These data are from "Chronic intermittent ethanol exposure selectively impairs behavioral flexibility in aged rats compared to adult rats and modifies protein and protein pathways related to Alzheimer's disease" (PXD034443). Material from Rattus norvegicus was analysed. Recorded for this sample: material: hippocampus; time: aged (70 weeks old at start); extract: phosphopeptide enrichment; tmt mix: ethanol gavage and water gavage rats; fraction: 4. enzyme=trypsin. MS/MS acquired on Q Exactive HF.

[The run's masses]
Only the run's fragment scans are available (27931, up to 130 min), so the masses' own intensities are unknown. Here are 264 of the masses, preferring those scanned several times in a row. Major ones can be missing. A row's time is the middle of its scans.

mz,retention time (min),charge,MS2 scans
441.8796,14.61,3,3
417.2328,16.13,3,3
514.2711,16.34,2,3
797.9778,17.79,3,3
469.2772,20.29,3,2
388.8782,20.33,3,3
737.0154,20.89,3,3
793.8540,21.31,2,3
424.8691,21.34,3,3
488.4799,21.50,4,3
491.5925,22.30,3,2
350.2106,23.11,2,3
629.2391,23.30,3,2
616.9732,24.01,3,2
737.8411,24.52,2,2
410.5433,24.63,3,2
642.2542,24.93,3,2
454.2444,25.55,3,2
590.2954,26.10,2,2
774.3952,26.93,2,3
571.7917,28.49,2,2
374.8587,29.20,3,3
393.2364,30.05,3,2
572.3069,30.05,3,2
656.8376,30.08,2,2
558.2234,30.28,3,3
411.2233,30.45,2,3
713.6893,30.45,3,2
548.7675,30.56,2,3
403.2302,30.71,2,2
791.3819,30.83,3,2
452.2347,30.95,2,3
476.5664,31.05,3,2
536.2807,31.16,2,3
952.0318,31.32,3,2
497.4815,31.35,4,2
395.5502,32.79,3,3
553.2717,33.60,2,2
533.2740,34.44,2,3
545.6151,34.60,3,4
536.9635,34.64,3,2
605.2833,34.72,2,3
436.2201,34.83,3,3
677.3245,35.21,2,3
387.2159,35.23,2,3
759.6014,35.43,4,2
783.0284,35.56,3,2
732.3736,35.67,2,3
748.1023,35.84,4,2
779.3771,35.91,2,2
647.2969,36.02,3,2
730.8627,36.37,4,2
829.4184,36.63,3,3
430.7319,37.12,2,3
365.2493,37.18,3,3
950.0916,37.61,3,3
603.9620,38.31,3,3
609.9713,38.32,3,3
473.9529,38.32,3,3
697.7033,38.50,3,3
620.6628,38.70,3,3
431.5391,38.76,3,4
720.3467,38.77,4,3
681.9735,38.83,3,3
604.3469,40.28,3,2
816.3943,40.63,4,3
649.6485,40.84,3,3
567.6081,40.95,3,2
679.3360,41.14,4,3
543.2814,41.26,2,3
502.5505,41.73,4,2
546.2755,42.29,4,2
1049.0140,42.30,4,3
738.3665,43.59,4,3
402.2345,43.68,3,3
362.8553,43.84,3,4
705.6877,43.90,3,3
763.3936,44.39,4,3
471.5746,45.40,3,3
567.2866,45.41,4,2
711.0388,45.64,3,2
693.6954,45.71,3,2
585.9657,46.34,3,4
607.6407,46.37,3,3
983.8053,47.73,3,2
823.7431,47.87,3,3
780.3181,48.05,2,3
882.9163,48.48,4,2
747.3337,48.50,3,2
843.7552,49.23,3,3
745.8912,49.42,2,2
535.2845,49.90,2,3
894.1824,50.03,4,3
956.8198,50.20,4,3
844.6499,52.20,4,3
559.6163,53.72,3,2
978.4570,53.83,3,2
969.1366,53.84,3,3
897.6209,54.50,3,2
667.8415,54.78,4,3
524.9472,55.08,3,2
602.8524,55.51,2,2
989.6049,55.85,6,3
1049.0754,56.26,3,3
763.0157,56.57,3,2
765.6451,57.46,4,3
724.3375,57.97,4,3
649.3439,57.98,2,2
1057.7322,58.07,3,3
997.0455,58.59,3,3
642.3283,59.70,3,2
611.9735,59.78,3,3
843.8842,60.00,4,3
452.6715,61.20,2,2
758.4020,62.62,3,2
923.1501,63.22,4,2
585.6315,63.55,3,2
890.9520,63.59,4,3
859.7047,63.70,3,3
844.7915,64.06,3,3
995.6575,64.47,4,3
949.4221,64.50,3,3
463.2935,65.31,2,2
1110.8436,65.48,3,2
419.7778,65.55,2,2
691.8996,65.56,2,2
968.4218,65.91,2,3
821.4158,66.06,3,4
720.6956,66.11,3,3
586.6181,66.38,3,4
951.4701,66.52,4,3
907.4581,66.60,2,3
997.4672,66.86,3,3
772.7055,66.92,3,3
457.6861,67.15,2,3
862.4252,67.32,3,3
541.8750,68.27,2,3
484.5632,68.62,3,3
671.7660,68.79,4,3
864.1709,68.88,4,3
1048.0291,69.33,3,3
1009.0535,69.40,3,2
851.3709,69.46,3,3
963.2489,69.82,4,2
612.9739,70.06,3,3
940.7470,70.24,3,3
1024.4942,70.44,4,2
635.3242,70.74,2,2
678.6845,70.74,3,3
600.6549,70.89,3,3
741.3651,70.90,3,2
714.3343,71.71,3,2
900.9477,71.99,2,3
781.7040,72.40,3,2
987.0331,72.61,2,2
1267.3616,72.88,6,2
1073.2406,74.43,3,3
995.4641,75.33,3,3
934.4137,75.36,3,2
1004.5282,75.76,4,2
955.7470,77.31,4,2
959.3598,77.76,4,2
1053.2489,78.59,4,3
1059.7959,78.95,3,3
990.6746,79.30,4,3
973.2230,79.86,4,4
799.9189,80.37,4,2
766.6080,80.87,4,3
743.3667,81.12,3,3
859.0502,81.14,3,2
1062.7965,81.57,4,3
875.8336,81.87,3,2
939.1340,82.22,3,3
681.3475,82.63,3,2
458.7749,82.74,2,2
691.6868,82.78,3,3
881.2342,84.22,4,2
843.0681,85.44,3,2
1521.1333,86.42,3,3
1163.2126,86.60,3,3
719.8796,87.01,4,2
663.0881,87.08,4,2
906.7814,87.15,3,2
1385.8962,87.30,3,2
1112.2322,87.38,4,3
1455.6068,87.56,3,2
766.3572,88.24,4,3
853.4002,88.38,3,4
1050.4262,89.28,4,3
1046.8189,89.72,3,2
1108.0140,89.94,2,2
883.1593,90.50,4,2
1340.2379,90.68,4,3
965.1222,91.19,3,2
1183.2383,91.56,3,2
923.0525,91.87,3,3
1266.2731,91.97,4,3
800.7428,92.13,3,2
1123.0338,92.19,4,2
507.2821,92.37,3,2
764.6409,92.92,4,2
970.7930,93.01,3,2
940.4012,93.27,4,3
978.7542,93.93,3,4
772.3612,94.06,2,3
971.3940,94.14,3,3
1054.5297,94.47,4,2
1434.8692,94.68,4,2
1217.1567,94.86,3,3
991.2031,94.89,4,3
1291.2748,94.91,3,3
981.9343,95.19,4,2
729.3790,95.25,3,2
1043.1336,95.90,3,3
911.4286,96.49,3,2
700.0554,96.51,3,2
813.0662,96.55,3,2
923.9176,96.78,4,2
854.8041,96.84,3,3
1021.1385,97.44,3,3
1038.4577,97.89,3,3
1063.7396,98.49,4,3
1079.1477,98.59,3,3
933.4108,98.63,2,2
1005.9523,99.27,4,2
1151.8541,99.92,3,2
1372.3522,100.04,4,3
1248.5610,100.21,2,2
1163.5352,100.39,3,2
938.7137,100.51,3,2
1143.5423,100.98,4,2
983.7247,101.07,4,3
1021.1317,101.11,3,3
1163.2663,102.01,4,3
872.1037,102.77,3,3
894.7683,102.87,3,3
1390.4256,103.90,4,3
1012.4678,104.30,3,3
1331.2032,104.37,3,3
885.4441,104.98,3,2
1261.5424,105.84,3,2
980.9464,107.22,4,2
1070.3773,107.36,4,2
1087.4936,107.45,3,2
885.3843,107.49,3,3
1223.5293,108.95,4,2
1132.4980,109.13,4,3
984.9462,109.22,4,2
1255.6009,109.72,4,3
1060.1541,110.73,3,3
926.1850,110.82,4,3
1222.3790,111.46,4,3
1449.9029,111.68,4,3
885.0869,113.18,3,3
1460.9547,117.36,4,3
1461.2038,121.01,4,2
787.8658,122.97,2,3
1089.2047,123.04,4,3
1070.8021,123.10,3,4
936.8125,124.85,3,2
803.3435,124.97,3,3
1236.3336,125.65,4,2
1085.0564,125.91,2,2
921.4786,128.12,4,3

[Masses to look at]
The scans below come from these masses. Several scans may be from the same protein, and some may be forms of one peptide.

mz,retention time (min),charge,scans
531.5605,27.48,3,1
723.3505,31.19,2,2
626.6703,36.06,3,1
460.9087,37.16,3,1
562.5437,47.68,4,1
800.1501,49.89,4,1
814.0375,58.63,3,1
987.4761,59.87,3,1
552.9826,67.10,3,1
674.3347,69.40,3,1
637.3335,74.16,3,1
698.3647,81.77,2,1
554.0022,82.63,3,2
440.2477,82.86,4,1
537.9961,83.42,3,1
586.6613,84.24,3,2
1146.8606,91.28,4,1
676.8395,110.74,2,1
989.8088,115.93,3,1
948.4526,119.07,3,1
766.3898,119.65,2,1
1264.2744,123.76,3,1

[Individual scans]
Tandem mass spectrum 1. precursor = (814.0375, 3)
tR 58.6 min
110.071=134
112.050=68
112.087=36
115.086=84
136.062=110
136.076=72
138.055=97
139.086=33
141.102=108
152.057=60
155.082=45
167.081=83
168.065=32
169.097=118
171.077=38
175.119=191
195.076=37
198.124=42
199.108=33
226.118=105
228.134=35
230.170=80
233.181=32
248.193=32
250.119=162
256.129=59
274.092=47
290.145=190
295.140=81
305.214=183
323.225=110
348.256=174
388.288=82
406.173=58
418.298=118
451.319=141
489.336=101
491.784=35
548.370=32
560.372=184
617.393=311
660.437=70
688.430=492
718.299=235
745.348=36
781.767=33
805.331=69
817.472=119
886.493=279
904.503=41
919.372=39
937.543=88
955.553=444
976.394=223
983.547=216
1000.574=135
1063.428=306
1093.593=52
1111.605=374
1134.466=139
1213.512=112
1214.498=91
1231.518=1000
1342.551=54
Putative IDs:
* [+304.2071]-LAAGAES[+79.9663]PQPASGNSPSEDDR (prob. 99%)
Peak labels: imm R-NH3 112.087, int(PA-CO) 141.102, int(PA) 169.097, y1 175.119, int(PQ-CO) 198.124, int(PQ) 226.118, int(PAS) 256.129, y2 290.145, intact tag 305.214, b1 418.298, b2 489.336, b3 560.372, b4 617.393, a5 660.437, b5 688.430, y6 718.299, y7 805.331, b6 817.472, b7-H3PO4 886.493, y8 919.372, y9 976.394, b8-H3PO4 983.547, y10 1063.428, b9-H3PO4 1111.605, y11 1134.466, y12-H2O 1213.512, y12-NH3 1214.498, y12 1231.518, y13-NH3 1342.551

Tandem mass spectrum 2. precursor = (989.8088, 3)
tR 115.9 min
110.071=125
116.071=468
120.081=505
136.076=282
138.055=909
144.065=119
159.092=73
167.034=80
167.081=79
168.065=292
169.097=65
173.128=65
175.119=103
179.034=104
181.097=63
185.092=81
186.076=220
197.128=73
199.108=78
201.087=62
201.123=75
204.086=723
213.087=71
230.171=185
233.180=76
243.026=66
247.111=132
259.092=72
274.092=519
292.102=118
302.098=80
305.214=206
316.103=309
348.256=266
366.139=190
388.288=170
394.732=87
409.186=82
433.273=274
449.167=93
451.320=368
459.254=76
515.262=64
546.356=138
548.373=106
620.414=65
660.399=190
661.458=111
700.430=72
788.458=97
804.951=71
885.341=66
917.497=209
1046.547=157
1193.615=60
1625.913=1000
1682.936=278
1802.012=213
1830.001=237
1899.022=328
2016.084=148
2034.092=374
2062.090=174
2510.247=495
Putative IDs:
* [+304.2071]-QINQEEFK[+304.2071]GFS[+79.9663]YFGEDLMP (prob. 99%)
Peak labels: y1 116.071, imm F 120.081, imm Y 136.076, y2 247.111, int(EE) 259.092, int(GED) 302.098, intact tag 305.214, b1 433.273, int(FGED) 449.167, b2 546.356, b3 660.399, b4 788.458, b8-NH3^2+ 804.951, b5 917.497, b6 1046.547, b7 1193.615, b8 1625.913, b9 1682.936, a10 1802.012, b10 1830.001, b11-H3PO4 1899.022, b12-H3PO4 2062.090, b16-H3PO4 2510.247

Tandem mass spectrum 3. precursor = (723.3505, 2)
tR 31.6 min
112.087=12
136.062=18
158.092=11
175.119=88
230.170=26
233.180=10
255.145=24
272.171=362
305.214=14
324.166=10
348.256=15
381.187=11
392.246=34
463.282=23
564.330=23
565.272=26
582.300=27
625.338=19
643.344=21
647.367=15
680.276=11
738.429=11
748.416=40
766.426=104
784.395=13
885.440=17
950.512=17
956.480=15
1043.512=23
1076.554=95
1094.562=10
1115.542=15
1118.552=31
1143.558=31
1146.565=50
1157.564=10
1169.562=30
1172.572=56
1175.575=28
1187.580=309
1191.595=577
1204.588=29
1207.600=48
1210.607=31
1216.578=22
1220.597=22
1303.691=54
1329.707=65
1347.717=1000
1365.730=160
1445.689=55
Putative IDs:
* [+304.2071]-SATTTPSGS[+79.9663]PR (prob. 99%)
Peak labels: imm R-NH3 112.087, y1-NH3 158.092, y1 175.119, y2-NH3 255.145, y2 272.171, intact tag 305.214, b1 392.246, b2 463.282, b3 564.330, y6-H3PO4 582.300, b4-H2O 647.367, y6 680.276, a5 738.429, b5-H2O 748.416, b5 766.426, y8-H3PO4 784.395, y9-H3PO4 885.440, b7 950.512, y10-H3PO4 956.480, b9-H3PO4 1076.554, parent 1445.689

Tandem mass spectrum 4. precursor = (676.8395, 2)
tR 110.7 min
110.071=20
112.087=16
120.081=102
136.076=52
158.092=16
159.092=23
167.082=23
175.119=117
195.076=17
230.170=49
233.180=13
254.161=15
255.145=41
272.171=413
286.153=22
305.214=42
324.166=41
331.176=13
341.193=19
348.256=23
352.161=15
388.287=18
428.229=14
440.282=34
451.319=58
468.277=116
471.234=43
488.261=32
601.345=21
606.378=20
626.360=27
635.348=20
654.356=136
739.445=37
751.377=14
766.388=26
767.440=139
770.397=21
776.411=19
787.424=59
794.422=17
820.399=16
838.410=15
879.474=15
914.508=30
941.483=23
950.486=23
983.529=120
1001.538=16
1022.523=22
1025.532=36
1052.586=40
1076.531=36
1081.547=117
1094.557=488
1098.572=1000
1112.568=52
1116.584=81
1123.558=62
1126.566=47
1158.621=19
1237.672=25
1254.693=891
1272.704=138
Putative IDs:
* [+304.2071]-YWLFS[+79.9663]PR (prob. 99%)
Peak labels: imm R-NH3 112.087, imm F 120.081, imm Y 136.076, y1-NH3 158.092, imm W 159.092, y1 175.119, y2-H2O 254.161, y2-NH3 255.145, y2 272.171, intact tag 305.214, y3-H3PO4 341.193, a1 440.282, b1 468.277, y4-H3PO4 488.261, y5-H3PO4 601.345, a2 626.360, b2 654.356, a3 739.445, b3 767.440, y6-H3PO4 787.424, b4 914.508, b5-H3PO4 983.529

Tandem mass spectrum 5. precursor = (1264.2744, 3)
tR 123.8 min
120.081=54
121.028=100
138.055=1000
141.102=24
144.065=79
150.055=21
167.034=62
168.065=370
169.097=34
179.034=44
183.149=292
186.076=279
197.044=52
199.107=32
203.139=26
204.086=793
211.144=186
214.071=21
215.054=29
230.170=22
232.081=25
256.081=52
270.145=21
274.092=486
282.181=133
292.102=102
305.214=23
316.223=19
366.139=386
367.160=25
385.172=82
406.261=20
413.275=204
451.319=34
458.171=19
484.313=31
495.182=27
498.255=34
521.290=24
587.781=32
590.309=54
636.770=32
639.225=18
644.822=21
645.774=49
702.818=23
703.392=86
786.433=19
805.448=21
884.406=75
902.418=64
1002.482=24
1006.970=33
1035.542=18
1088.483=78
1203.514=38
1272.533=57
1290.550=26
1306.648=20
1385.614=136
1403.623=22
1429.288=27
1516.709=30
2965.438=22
Putative IDs:
* [+304.2071]-TDS[+79.9663]LTGEDSLLDC[+57.0215]SLLSNPTADLLDEFAPIAL (prob. 90%)
Peak labels: imm F 120.081, y2 203.139, intact tag 305.214, y3 316.223, b1 406.261, y4 413.275, y5 484.313, b2 521.290, b3-H3PO4 590.309, b4-H3PO4 703.392, b5-H2O 884.406, b5 902.418, b7 1088.483, b8 1203.514, b9-H2O 1272.533, b9 1290.550, b10-H2O 1385.614, b10 1403.623, b11 1516.709

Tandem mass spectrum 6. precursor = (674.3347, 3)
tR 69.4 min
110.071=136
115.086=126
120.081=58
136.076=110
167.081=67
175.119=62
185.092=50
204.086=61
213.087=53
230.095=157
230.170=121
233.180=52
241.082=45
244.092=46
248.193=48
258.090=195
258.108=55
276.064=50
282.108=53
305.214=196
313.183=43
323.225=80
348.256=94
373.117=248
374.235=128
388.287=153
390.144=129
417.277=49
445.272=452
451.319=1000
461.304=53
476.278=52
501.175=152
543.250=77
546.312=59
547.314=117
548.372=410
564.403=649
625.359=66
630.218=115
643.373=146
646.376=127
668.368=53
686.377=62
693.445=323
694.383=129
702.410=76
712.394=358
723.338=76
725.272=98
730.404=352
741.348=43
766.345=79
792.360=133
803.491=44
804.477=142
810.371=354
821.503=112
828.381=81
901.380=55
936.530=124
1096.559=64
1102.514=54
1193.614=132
Putative IDs:
* [+304.2071]-S[+79.9663]APTSPC[+57.0215]DQELK[+304.2071] (prob. 99%)
Peak labels: int(SP-H2O) 167.081, int(SP) 185.092, int(PC[+57.0215]-CO) 230.095, int(DQ) 244.092, int(PC[+57.0215]) 258.090, int(QE) 258.108, int(C[+57.0215]D) 276.064, intact tag 305.214, int(PC[+57.0215]D) 373.117, b2-H3PO4 445.272, y1 451.319, int(PC[+57.0215]DQ) 501.175, b2 543.250, y2 564.403, int(PC[+57.0215]DQE) 630.218, b4-H3PO4 643.373, y3 693.445, b4-H2O 723.338, b5-H3PO4 730.404, b4 741.348, y4-H2O 803.491, y4-NH3 804.477, b5-H2O 810.371, y4 821.503, b5 828.381, y5 936.530, y6 1096.559, b8-H3PO4 1102.514, y7 1193.614

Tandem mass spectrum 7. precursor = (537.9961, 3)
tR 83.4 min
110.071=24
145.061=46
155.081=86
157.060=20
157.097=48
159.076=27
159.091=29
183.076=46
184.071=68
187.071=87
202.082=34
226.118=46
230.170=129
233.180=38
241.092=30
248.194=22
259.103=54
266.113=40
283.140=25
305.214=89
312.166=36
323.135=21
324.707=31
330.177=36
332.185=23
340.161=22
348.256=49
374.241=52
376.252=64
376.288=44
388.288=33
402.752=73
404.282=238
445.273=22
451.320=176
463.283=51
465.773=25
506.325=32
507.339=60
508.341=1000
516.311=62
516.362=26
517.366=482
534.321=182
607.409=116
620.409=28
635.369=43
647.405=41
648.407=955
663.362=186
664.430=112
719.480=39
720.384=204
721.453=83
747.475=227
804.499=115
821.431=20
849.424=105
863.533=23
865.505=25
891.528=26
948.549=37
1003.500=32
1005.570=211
Putative IDs:
* [+304.2071]-VIMVGSGGVGK[+304.2071] (prob. 99%)
Peak labels: int(GS) 145.061, int(VG) 157.097, int(GSG-H2O) 184.071, int(GSG) 202.082, int(GSGG) 259.103, intact tag 305.214, a1 376.288, b1 404.282, y1 451.320, y2 508.341, b2 517.366, y3 607.409, a3 620.409, y4-NH3 647.405, b3 648.407, y4 664.430, a4 719.480, y5 721.453, b4 747.475, b5 804.499, a6 863.533, y7 865.505, b6 891.528, b7 948.549, b8 1005.570

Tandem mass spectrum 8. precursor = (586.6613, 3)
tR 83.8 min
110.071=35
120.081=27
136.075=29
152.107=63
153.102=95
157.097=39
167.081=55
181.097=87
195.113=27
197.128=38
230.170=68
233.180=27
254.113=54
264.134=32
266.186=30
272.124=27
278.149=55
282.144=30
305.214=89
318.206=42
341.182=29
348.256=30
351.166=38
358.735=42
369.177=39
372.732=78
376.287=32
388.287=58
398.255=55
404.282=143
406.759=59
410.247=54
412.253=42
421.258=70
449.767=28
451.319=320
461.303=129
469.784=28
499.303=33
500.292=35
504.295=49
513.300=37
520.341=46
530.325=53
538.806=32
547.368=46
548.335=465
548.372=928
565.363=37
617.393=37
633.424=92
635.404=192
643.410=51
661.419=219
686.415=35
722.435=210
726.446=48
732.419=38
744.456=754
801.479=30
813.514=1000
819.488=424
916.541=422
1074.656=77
Putative IDs:
* [+304.2071]-VGSLT[+79.9663]PPSSPK[+304.2071] (prob. 99%)
Peak labels: int(PP) 195.113, int(PSS-H2O) 254.113, int(PPS-H2O) 264.134, int(PSS) 272.124, int(PPS) 282.144, intact tag 305.214, y3^2+ 318.206, int(PPSS) 369.177, a1 376.287, b1 404.282, y5^2+ 410.247, y6-H2O^2+ 449.767, y1 451.319, b2 461.303, y7-H3PO4^2+ 500.292, a3 520.341, b3-H2O 530.325, b3 548.335, y2 548.372, y3-H2O 617.393, a4 633.424, y3 635.404, b4-H2O 643.410, b4 661.419, y4 722.435, b5-H3PO4 744.456, y5-H2O 801.479, y5 819.488, y6 916.541

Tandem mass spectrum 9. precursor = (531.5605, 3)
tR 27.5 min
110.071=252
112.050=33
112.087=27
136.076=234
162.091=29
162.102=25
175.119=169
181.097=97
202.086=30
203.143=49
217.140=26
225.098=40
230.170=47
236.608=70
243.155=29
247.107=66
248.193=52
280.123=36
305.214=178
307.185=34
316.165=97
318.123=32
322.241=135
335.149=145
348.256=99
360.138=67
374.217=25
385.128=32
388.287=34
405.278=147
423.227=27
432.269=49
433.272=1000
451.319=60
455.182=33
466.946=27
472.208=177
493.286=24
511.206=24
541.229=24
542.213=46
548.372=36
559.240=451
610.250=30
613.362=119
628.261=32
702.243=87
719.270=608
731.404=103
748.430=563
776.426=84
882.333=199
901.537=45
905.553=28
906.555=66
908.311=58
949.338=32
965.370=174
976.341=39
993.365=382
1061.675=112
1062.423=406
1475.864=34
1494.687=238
Putative IDs:
* [+304.2071]-QPT[+79.9663]YC[+57.0215]SHC[+57.0215]R (prob. 99%)
Peak labels: imm H 110.071, imm R-NH3 112.087, imm Y 136.076, y1 175.119, int(SH) 225.098, y3^2+ 236.608, y4^2+ 280.123, intact tag 305.214, y2-NH3 318.123, y2 335.149, y5^2+ 360.138, int(C[+57.0215]SH) 385.128, a1 405.278, b1 433.272, y3-NH3 455.182, y3 472.208, y4-H2O 541.229, y4-NH3 542.213, y4 559.240, b3-H3PO4 613.362, y5-NH3 702.243, y5 719.270, b4-H3PO4 776.426, y6 882.333, y7-H3PO4 965.370, y8-H3PO4 1062.423

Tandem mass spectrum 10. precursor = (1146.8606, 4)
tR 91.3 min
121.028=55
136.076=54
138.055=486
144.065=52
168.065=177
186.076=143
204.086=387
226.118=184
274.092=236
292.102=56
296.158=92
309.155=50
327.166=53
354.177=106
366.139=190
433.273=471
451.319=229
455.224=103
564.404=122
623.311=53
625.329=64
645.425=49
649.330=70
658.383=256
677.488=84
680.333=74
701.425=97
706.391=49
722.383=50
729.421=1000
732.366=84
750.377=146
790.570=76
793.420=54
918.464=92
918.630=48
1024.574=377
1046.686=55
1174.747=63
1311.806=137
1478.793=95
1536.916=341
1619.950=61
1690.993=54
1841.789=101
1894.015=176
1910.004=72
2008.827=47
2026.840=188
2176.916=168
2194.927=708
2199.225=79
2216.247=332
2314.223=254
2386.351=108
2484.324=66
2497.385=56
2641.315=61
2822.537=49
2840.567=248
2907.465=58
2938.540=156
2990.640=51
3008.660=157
Putative IDs:
* [+304.2071]-QPQAPPTPQQTPAPQTQGLPTQAQAT[+79.9663]PQHQQQLLLK[+304.2071] (prob. 98%)
Peak labels: int(PQ) 226.118, int(PPT) 296.158, int(TPQ-H2O) 309.155, int(TPQ) 327.166, int(PQQ) 354.177, b1 433.273, y1 451.319, int(TPQQ) 455.224, y2 564.404, int(PQQTPA) 623.311, int(PQTQGL) 625.329, int(PPTPQQ) 649.330, b3 658.383, y3 677.488, a4 701.425, b4 729.421, y4 790.570, y5 918.630, b7 1024.574, y6 1046.686, y7 1174.747, y8 1311.806, b11 1478.793, y10 1536.916, y11-H3PO4 1619.950, y12-H3PO4 1690.993, y17-H3PO4 2216.247, y17 2314.223, y19-H3PO4 2386.351, y19 2484.324, y23-H3PO4 2840.567, y23 2938.540, y25-H3PO4 3008.660

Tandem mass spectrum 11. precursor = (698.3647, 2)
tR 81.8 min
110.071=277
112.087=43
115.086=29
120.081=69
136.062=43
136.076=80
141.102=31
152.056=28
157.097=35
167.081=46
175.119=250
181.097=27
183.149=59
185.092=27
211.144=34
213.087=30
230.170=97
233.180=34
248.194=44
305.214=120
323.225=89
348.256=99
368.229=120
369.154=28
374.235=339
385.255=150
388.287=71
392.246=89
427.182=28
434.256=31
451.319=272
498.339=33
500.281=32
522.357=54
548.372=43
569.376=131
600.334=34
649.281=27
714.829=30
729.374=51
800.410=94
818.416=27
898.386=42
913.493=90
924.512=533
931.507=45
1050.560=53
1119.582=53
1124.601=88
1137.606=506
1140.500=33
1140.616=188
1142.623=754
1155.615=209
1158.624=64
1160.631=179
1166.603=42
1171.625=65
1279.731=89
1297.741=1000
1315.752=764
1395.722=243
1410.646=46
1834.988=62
Putative IDs:
* [+304.2071]-S[+79.9663]PEEAIPIR (prob. 99%)
Peak labels: imm R-NH3 112.087, y1 175.119, intact tag 305.214, y3-NH3 368.229, y3 385.255, y4 498.339, y5 569.376, b3-H3PO4 600.334, b4-H3PO4 729.374, b5-H3PO4 800.410, b5 898.386, b6-H3PO4 913.493, y8 924.512, parent 1395.722

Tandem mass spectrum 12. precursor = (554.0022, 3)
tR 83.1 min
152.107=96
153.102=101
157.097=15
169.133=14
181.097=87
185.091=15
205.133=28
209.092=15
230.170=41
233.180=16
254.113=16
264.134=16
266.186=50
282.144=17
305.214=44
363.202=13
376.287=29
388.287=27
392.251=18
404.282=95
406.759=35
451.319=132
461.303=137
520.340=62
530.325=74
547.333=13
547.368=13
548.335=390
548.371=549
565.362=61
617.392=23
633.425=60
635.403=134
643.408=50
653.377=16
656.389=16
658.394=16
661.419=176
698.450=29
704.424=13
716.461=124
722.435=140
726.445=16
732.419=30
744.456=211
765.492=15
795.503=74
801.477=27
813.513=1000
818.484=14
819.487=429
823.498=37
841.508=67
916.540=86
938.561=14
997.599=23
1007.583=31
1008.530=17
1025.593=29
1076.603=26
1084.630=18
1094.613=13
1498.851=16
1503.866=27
Against scan 8, this peptide measures about 97.98 Da lighter. Recurring here: that scan's b3, b4, y1, y2, y3, y4, y5 and y6.
Putative IDs:
* [+304.2071]-VGSLT[-18.0106]PPSSPK[+304.2071] (prob. 90%)
Peak labels: int(T[-18.0106]P-CO) 153.102, int(PS-CO) 157.097, int(T[-18.0106]P) 181.097, int(PS) 185.091, int(PPS-H2O) 264.134, int(PPS) 282.144, intact tag 305.214, a1 376.287, b1 404.282, y1 451.319, b2 461.303, a3 520.340, b3-H2O 530.325, b3 548.335, y2 548.371, y3-H2O 617.392, a4 633.425, y3 635.403, b4-H2O 643.408, b4 661.419, y4-H2O 704.424, a5 716.461, y4 722.435, b5-H2O 726.445, b5 744.456, y5-H2O 801.477, a6 813.513, y5 819.487, b6-H2O 823.498, b6 841.508, y6 916.540, b7 938.561, a8 997.599, b8-H2O 1007.583, b8 1025.593, b9-H2O 1094.613

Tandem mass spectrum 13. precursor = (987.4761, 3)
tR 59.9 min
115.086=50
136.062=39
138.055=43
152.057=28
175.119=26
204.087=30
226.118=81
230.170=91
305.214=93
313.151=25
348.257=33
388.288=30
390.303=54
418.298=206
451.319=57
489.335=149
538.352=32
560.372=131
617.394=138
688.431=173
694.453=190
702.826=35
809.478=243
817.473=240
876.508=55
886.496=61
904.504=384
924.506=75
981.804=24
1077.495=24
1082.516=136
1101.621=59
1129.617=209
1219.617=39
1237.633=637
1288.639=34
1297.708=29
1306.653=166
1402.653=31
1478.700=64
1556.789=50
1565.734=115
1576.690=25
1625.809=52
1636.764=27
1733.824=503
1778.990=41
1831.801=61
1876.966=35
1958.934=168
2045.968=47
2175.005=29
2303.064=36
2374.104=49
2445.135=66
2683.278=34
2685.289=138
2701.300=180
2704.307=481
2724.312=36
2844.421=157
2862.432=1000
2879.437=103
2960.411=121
Compared with scan 1, the neutral mass is about 520.32 Da heavier. The peaks in common include scan 1's b1, b2, b3, b4, b5 and b6.
Putative IDs:
* [+304.2071]-LAAGAESPQPASGN[+0.9840]S[+79.9663]PSEDDRSK[+304.2071] (prob. 90%)
Peak labels: int(PQ) 226.118, intact tag 305.214, int(SPQ) 313.151, a1 390.303, b1 418.298, y1 451.319, b2 489.335, y2 538.352, b3 560.372, b4 617.394, b5 688.431, y3 694.453, y9^2+ 702.826, y4 809.478, b6 817.473, a7 876.508, b7-H2O 886.496, b7 904.504, y5 924.506, parent-NH3^3+ 981.804, a9 1101.621, b9 1129.617, y8-H2O 1219.617, y8 1237.633, b11 1297.708, y9-H3PO4 1306.653, y11-H3PO4 1478.700, b14 1556.789, y12-H3PO4 1565.734, y11 1576.690, b15-H3PO4 1625.809, y13-H3PO4 1636.764, y14-H3PO4 1733.824, y14 1831.801, y16-H3PO4 1958.934, y17-H3PO4 2045.968, y18-H3PO4 2175.005, y20-H3PO4 2303.064, y21-H3PO4 2374.104, y22-H3PO4 2445.135, parent 2960.411

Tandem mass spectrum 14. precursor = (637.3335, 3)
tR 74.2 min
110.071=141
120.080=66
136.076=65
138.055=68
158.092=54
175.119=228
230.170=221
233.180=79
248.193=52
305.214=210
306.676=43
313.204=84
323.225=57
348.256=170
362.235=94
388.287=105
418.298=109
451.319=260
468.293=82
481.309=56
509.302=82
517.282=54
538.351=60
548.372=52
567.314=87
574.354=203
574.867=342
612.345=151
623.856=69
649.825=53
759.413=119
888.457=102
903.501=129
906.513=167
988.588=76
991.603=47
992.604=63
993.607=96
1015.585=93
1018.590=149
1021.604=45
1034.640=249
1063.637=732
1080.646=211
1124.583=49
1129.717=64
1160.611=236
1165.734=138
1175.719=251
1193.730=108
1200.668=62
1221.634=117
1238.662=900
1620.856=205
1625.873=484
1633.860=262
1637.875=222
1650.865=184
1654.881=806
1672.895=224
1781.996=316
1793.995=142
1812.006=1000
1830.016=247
Putative IDs:
* [+304.2071]-LSS[+79.9663]PPREFPPATAR (prob. 80%)
* [+304.2071]-LS[+79.9663]SPPREFPPATAR (prob. 10%)
Peak labels for the leading candidate: imm F 120.080, y1-NH3 158.092, y1 175.119, intact tag 305.214, y6^2+ 306.676, b1 418.298, b3-H3PO4 574.354, y6 612.345, b8^2+ 649.825, y7 759.413, y8 888.457, y10-NH3 1124.583, b8-H3PO4 1200.668, y11-NH3 1221.634, y11 1238.662

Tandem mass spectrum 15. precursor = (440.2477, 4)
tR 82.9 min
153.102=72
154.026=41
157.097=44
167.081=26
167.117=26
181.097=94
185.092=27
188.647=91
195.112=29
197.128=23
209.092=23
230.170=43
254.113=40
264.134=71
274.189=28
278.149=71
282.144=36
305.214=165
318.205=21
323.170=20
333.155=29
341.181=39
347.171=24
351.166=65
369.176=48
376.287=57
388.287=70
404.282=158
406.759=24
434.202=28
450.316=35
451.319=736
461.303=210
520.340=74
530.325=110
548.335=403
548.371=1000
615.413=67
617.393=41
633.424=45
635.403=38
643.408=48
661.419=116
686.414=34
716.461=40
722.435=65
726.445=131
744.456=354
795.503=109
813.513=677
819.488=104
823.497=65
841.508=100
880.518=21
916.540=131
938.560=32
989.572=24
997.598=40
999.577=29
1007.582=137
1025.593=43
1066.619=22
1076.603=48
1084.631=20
The same neutral mass as scan 8, at another charge. The peaks in common include scan 8's b4, y1, y2, y3, y3^2+, y4, y5 and y6.
Putative IDs:
* [+304.2071]-VGSLT[+79.9663]PPSSPK[+304.2071] (prob. 99%)
Peak labels: int(PS-CO) 157.097, int(PS-H2O) 167.081, int(PP-CO) 167.117, int(PS) 185.092, int(PP) 195.112, int(PPS-H2O) 264.134, int(PPS) 282.144, intact tag 305.214, y3^2+ 318.205, int(PPSS) 369.176, a1 376.287, b1 404.282, y1 451.319, b2 461.303, a3 520.340, b3-H2O 530.325, b3 548.335, y2 548.371, y3-H2O 617.393, a4 633.424, y3 635.403, b4-H2O 643.408, b4 661.419, y4 722.435, b5-H3PO4 744.456, y5 819.488, b6-H3PO4 841.508, y6 916.540, b7-H3PO4 938.560, y7-H3PO4 999.577, b8-H3PO4 1025.593

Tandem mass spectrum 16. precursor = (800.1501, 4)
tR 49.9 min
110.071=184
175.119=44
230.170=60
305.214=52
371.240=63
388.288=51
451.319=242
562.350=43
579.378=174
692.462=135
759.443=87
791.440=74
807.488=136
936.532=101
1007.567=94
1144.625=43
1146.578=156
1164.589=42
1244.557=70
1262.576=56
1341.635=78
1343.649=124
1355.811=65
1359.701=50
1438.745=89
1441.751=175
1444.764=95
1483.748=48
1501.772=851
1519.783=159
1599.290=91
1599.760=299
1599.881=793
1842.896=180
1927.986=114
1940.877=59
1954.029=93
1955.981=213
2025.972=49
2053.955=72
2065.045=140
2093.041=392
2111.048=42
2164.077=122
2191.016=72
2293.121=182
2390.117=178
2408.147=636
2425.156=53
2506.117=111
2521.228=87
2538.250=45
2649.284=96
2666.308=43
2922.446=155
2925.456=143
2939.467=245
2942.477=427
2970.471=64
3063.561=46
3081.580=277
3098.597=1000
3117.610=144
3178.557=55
Putative IDs:
* [+304.2071]-RTQS[+79.9663]SGQDGRPQEELHAEDLQK[+304.2071] (prob. 40%)
* [+304.2071]-RTQSS[+79.9663]GQDGRPQEELHAEDLQK[+304.2071] (prob. 35%)
* [+304.2071]-RT[+79.9663]QSSGQDGRPQEELHAEDLQK[+304.2071] (prob. 20%)
Peak labels for the leading candidate: imm H 110.071, intact tag 305.214, y1 451.319, y2-NH3 562.350, y2 579.378, y3 692.462, b4-H3PO4 759.443, y4 807.488, y5 936.532, y6 1007.567, y7 1144.625, b8-H3PO4 1146.578, b8 1244.557, b10-H3PO4 1359.701, parent^2+ 1599.290, b14-H3PO4 1842.896, b14 1940.877, y14 1954.029, b15-H3PO4 1955.981, a15 2025.972, b15 2053.955, b16-H3PO4 2093.041, b17-H3PO4 2164.077, b16 2191.016, b18-H3PO4 2293.121, b19-H3PO4 2408.147, b19 2506.117, b20-H3PO4 2521.228, y20-H3PO4 2538.250, b21-H3PO4 2649.284

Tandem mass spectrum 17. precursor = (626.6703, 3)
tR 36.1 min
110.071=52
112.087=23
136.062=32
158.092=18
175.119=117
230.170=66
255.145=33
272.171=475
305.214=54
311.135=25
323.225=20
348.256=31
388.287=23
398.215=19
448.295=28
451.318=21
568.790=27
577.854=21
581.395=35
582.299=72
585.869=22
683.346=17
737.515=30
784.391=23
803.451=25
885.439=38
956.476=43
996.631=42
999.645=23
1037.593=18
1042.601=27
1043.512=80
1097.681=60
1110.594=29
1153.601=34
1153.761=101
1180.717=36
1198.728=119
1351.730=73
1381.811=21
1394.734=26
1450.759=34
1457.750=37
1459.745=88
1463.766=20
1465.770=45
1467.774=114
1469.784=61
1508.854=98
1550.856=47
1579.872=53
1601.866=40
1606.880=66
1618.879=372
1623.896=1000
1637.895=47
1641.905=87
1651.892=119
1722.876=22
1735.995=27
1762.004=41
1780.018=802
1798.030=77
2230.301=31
Compared with scan 3, this peptide measures about 432.30 Da heavier. Shared peaks include scan 3's y1 and y2. Shifted by that mass: scan 3's b3 to 996.631 (b4 here), b5 to 1198.728 (b6 here).
Putative IDs:
* [+304.2071]-K[+304.2071]SATTTPSGS[+79.9663]PR (prob. 95%)
Peak labels: imm R-NH3 112.087, y1-NH3 158.092, y1 175.119, y2-NH3 255.145, y2 272.171, intact tag 305.214, y4-H3PO4 398.215, b3^2+ 448.295, y6-H3PO4 582.299, y7-H3PO4 683.346, b1 737.515, y8-H3PO4 784.391, b11-H3PO4^2+ 803.451, y9-H3PO4 885.439, y10-H3PO4 956.476, b4 996.631, y11-H3PO4 1043.512, b5 1097.681, b6-H2O 1180.717, b6 1198.728, b10-H3PO4 1508.854

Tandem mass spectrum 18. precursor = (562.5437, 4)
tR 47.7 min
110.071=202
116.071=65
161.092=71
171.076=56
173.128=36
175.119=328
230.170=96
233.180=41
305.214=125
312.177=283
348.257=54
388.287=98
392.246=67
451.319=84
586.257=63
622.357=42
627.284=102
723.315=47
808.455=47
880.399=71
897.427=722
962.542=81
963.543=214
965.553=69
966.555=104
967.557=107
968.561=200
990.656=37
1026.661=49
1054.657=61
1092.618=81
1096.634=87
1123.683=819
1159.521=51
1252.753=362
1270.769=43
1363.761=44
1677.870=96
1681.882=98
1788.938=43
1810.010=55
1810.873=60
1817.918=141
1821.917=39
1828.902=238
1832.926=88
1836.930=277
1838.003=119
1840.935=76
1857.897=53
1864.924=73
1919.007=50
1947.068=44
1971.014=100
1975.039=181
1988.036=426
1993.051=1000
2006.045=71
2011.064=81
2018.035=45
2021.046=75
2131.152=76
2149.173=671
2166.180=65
Putative IDs:
* [+304.2071]-K[+304.2071]ALS[+79.9663]FDNRGEEHR (prob. 99%)
Peak labels: imm H 110.071, y1 175.119, intact tag 305.214, y2 312.177, y5 627.284, y7-NH3 880.399, y7 897.427, b4-H3PO4 990.656, y9 1159.521, b6-H3PO4 1252.753, b10-H2O 1788.938, b11-H3PO4 1838.003

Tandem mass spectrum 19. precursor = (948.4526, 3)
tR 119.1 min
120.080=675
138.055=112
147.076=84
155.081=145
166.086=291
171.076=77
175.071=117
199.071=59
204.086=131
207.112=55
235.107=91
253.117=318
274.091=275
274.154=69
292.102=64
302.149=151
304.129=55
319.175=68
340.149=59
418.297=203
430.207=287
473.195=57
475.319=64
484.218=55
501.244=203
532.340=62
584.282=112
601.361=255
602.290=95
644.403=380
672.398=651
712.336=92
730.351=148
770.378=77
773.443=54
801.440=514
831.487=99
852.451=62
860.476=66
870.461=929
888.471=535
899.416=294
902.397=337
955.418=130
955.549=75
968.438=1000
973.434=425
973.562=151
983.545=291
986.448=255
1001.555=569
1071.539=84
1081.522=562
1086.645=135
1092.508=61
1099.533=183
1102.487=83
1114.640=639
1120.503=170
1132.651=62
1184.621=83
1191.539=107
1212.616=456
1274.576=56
Putative IDs:
* [+304.2071]-LGGS[+79.9663]AESLIPGFQATQGDAFATSSF (prob. 99%)
Peak labels: imm F 120.080, int(SS-CO) 147.076, int(PG) 155.081, y1 166.086, int(SS) 175.071, y2-H2O 235.107, y2 253.117, int(PGF) 302.149, y3 340.149, b1 418.297, int(PGFQ) 430.207, b2 475.319, int(PGFQA) 501.244, b3 532.340, b4-H3PO4 601.361, int(PGFQAT) 602.290, b5-H3PO4 672.398, b5 770.378, b6-H3PO4 801.440, b7-H3PO4 888.471, b6 899.416, b7-H2O 968.438, b7 986.448, b8-H3PO4 1001.555, a8 1071.539, b8-H2O 1081.522, b8 1099.533, b9-H3PO4 1114.640, a9 1184.621, b9 1212.616

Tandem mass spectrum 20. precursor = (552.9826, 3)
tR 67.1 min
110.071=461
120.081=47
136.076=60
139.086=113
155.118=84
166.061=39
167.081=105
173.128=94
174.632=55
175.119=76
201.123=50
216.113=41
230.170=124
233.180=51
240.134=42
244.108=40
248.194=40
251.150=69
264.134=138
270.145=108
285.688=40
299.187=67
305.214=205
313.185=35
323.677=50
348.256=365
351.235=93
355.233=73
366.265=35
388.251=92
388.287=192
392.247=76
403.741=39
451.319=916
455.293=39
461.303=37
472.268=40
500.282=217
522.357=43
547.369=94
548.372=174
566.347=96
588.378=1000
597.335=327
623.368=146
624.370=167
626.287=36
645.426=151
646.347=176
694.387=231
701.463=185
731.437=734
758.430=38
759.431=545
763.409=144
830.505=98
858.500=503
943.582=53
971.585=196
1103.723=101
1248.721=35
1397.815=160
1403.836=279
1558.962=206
Putative IDs:
* [+304.2071]-SQGS[+79.9663]LVLHK[+304.2071] (prob. 98%)
Peak labels: imm H 110.071, int(LH) 251.150, intact tag 305.214, y3^2+ 351.235, b1 392.247, y1 451.319, y2 588.378, b4-H3PO4 646.347, y3 701.463, b5-H3PO4 759.431, b6-H3PO4 858.500, b7-H3PO4 971.585

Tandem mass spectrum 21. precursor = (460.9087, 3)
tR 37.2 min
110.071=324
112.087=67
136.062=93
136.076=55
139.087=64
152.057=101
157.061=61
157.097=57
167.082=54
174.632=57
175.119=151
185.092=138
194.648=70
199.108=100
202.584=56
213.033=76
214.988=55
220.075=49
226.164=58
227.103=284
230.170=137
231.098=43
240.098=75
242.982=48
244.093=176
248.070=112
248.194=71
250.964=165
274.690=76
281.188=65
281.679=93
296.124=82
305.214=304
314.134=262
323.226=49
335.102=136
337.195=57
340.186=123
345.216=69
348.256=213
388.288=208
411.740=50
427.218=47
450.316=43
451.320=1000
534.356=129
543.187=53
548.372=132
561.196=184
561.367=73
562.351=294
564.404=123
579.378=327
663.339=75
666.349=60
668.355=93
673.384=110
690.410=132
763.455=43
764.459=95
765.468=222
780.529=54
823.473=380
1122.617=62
Putative IDs:
* SC[+57.0215]SPELQQK[+304.2071] (prob. 99%)
Peak labels: a2 220.075, y1^2+ 226.164, b2 248.070, y2-NH3^2+ 281.679, int(SPE-H2O) 296.124, intact tag 305.214, int(SPE) 314.134, b3 335.102, int(PEL) 340.186, int(SPEL) 427.218, y1 451.320, b5-H2O 543.187, b5 561.196, y2-H2O 561.367, y2-NH3 562.351, y2 579.378, y3-NH3 690.410

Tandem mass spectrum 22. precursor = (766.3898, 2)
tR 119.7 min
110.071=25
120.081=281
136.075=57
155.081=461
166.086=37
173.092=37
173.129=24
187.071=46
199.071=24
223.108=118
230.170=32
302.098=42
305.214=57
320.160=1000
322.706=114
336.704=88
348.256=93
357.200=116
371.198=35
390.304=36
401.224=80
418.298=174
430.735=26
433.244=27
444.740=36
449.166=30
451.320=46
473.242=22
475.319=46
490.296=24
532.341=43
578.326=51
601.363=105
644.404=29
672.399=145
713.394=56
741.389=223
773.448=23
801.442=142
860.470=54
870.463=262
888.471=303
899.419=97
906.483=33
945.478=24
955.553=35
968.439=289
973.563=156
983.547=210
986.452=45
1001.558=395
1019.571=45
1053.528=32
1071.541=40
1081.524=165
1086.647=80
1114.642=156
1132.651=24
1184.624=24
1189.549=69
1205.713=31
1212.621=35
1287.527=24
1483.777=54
Compared with scan 19, the neutral mass is about 1311.57 Da lighter. Shared peaks include scan 19's b1, b2, b3, b6, b7, b9 and y1.
Putative IDs:
* [+304.2071]-LGGS[+79.9663]AESLIPGF (prob. 99%)
Peak labels: imm F 120.081, int(PG) 155.081, y1 166.086, y2 223.108, intact tag 305.214, y3 320.160, a1 390.304, b1 418.298, y4 433.244, b2 475.319, b3 532.341, b4-H3PO4 601.363, b5-H3PO4 672.399, b6-H3PO4 801.442, b7-H3PO4 888.471, b6 899.419, b7-H2O 968.439, b7 986.452, b8-H3PO4 1001.558, b8-H2O 1081.524, b9-H3PO4 1114.642, a9 1184.624, b9 1212.621

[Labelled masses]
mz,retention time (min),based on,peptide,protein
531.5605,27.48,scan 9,[+304.2071]-QPT[+79.9663]YC[+57.0215]SHC[+57.0215]R,Prkce (or a close relative)
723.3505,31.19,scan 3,[+304.2071]-SATTTPSGS[+79.9663]PR,Aak1
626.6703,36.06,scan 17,[+304.2071]-K[+304.2071]SATTTPSGS[+79.9663]PR,Aak1
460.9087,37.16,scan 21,SC[+57.0215]SPELQQK[+304.2071],Cbr1
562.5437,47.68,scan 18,[+304.2071]-K[+304.2071]ALS[+79.9663]FDNRGEEHR,Prkce
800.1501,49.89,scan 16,[+304.2071]-RTQS[+79.9663]SGQDGRPQEELHAEDLQK[+304.2071] (site uncertain),Pip5k1c
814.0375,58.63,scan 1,[+304.2071]-LAAGAES[+79.9663]PQPASGNSPSEDDR,Prkce
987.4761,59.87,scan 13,[+304.2071]-LAAGAESPQPASGN[+0.9840]S[+79.9663]PSEDDRSK[+304.2071],Prkce
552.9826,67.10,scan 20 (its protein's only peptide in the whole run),[+304.2071]-SQGS[+79.9663]LVLHK[+304.2071],Ralb (rests on one peptide)
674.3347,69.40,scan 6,[+304.2071]-S[+79.9663]APTSPC[+57.0215]DQELK[+304.2071],Prkce
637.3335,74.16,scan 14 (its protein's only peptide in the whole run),[+304.2071]-LSS[+79.9663]PPREFPPATAR (site uncertain),Psmf1 (rests on one peptide)
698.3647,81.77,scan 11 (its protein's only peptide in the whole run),[+304.2071]-S[+79.9663]PEEAIPIR,Nek1 (rests on one peptide)
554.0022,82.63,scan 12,[+304.2071]-VGSLT[-18.0106]PPSSPK[+304.2071],Aak1
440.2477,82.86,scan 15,[+304.2071]-VGSLT[+79.9663]PPSSPK[+304.2071],Aak1
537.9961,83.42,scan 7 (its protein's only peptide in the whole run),[+304.2071]-VIMVGSGGVGK[+304.2071],Rala (or a close relative) (rests on one peptide)
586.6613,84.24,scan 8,[+304.2071]-VGSLT[+79.9663]PPSSPK[+304.2071],Aak1
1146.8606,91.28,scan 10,[+304.2071]-QPQAPPTPQQTPAPQTQGLPTQAQAT[+79.9663]PQHQQQLLLK[+304.2071],Aak1
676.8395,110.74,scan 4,[+304.2071]-YWLFS[+79.9663]PR,Pip5k1c
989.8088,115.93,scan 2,[+304.2071]-QINQEEFK[+304.2071]GFS[+79.9663]YFGEDLMP,Prkce
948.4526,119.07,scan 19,[+304.2071]-LGGS[+79.9663]AESLIPGFQATQGDAFATSSF,Aak1
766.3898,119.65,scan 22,[+304.2071]-LGGS[+79.9663]AESLIPGF,Aak1
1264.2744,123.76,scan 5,[+304.2071]-TDS[+79.9663]LTGEDSLLDC[+57.0215]SLLSNPTADLLDEFAPIAL,Aak1

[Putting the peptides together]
- Scans 1, 2, 6, 9, 13 and 18: 6 peptides of Protein kinase C epsilon type (Prkce, P09216). These scans cover residues 179-187, 323-357, 365-377 and 719-737 of its 737 residues. 1 of the peptides could also come from a close relative.
- Scans 3, 5, 8, 10, 12, 15, 17, 19 and 22: 7 peptides of AP2-associated protein kinase 1 (Aak1, P0C1X8). These scans cover residues 434-469, 617-627, 670-681, 729-753 and 857-888 of its 962 residues.
- Scans 4 and 16: 2 peptides of Phosphatidylinositol 4-phosphate 5-kinase type-1 gamma (Pip5k1c, Q5I6B8). These scans cover residues 551-572 and 642-648 of its 688 residues.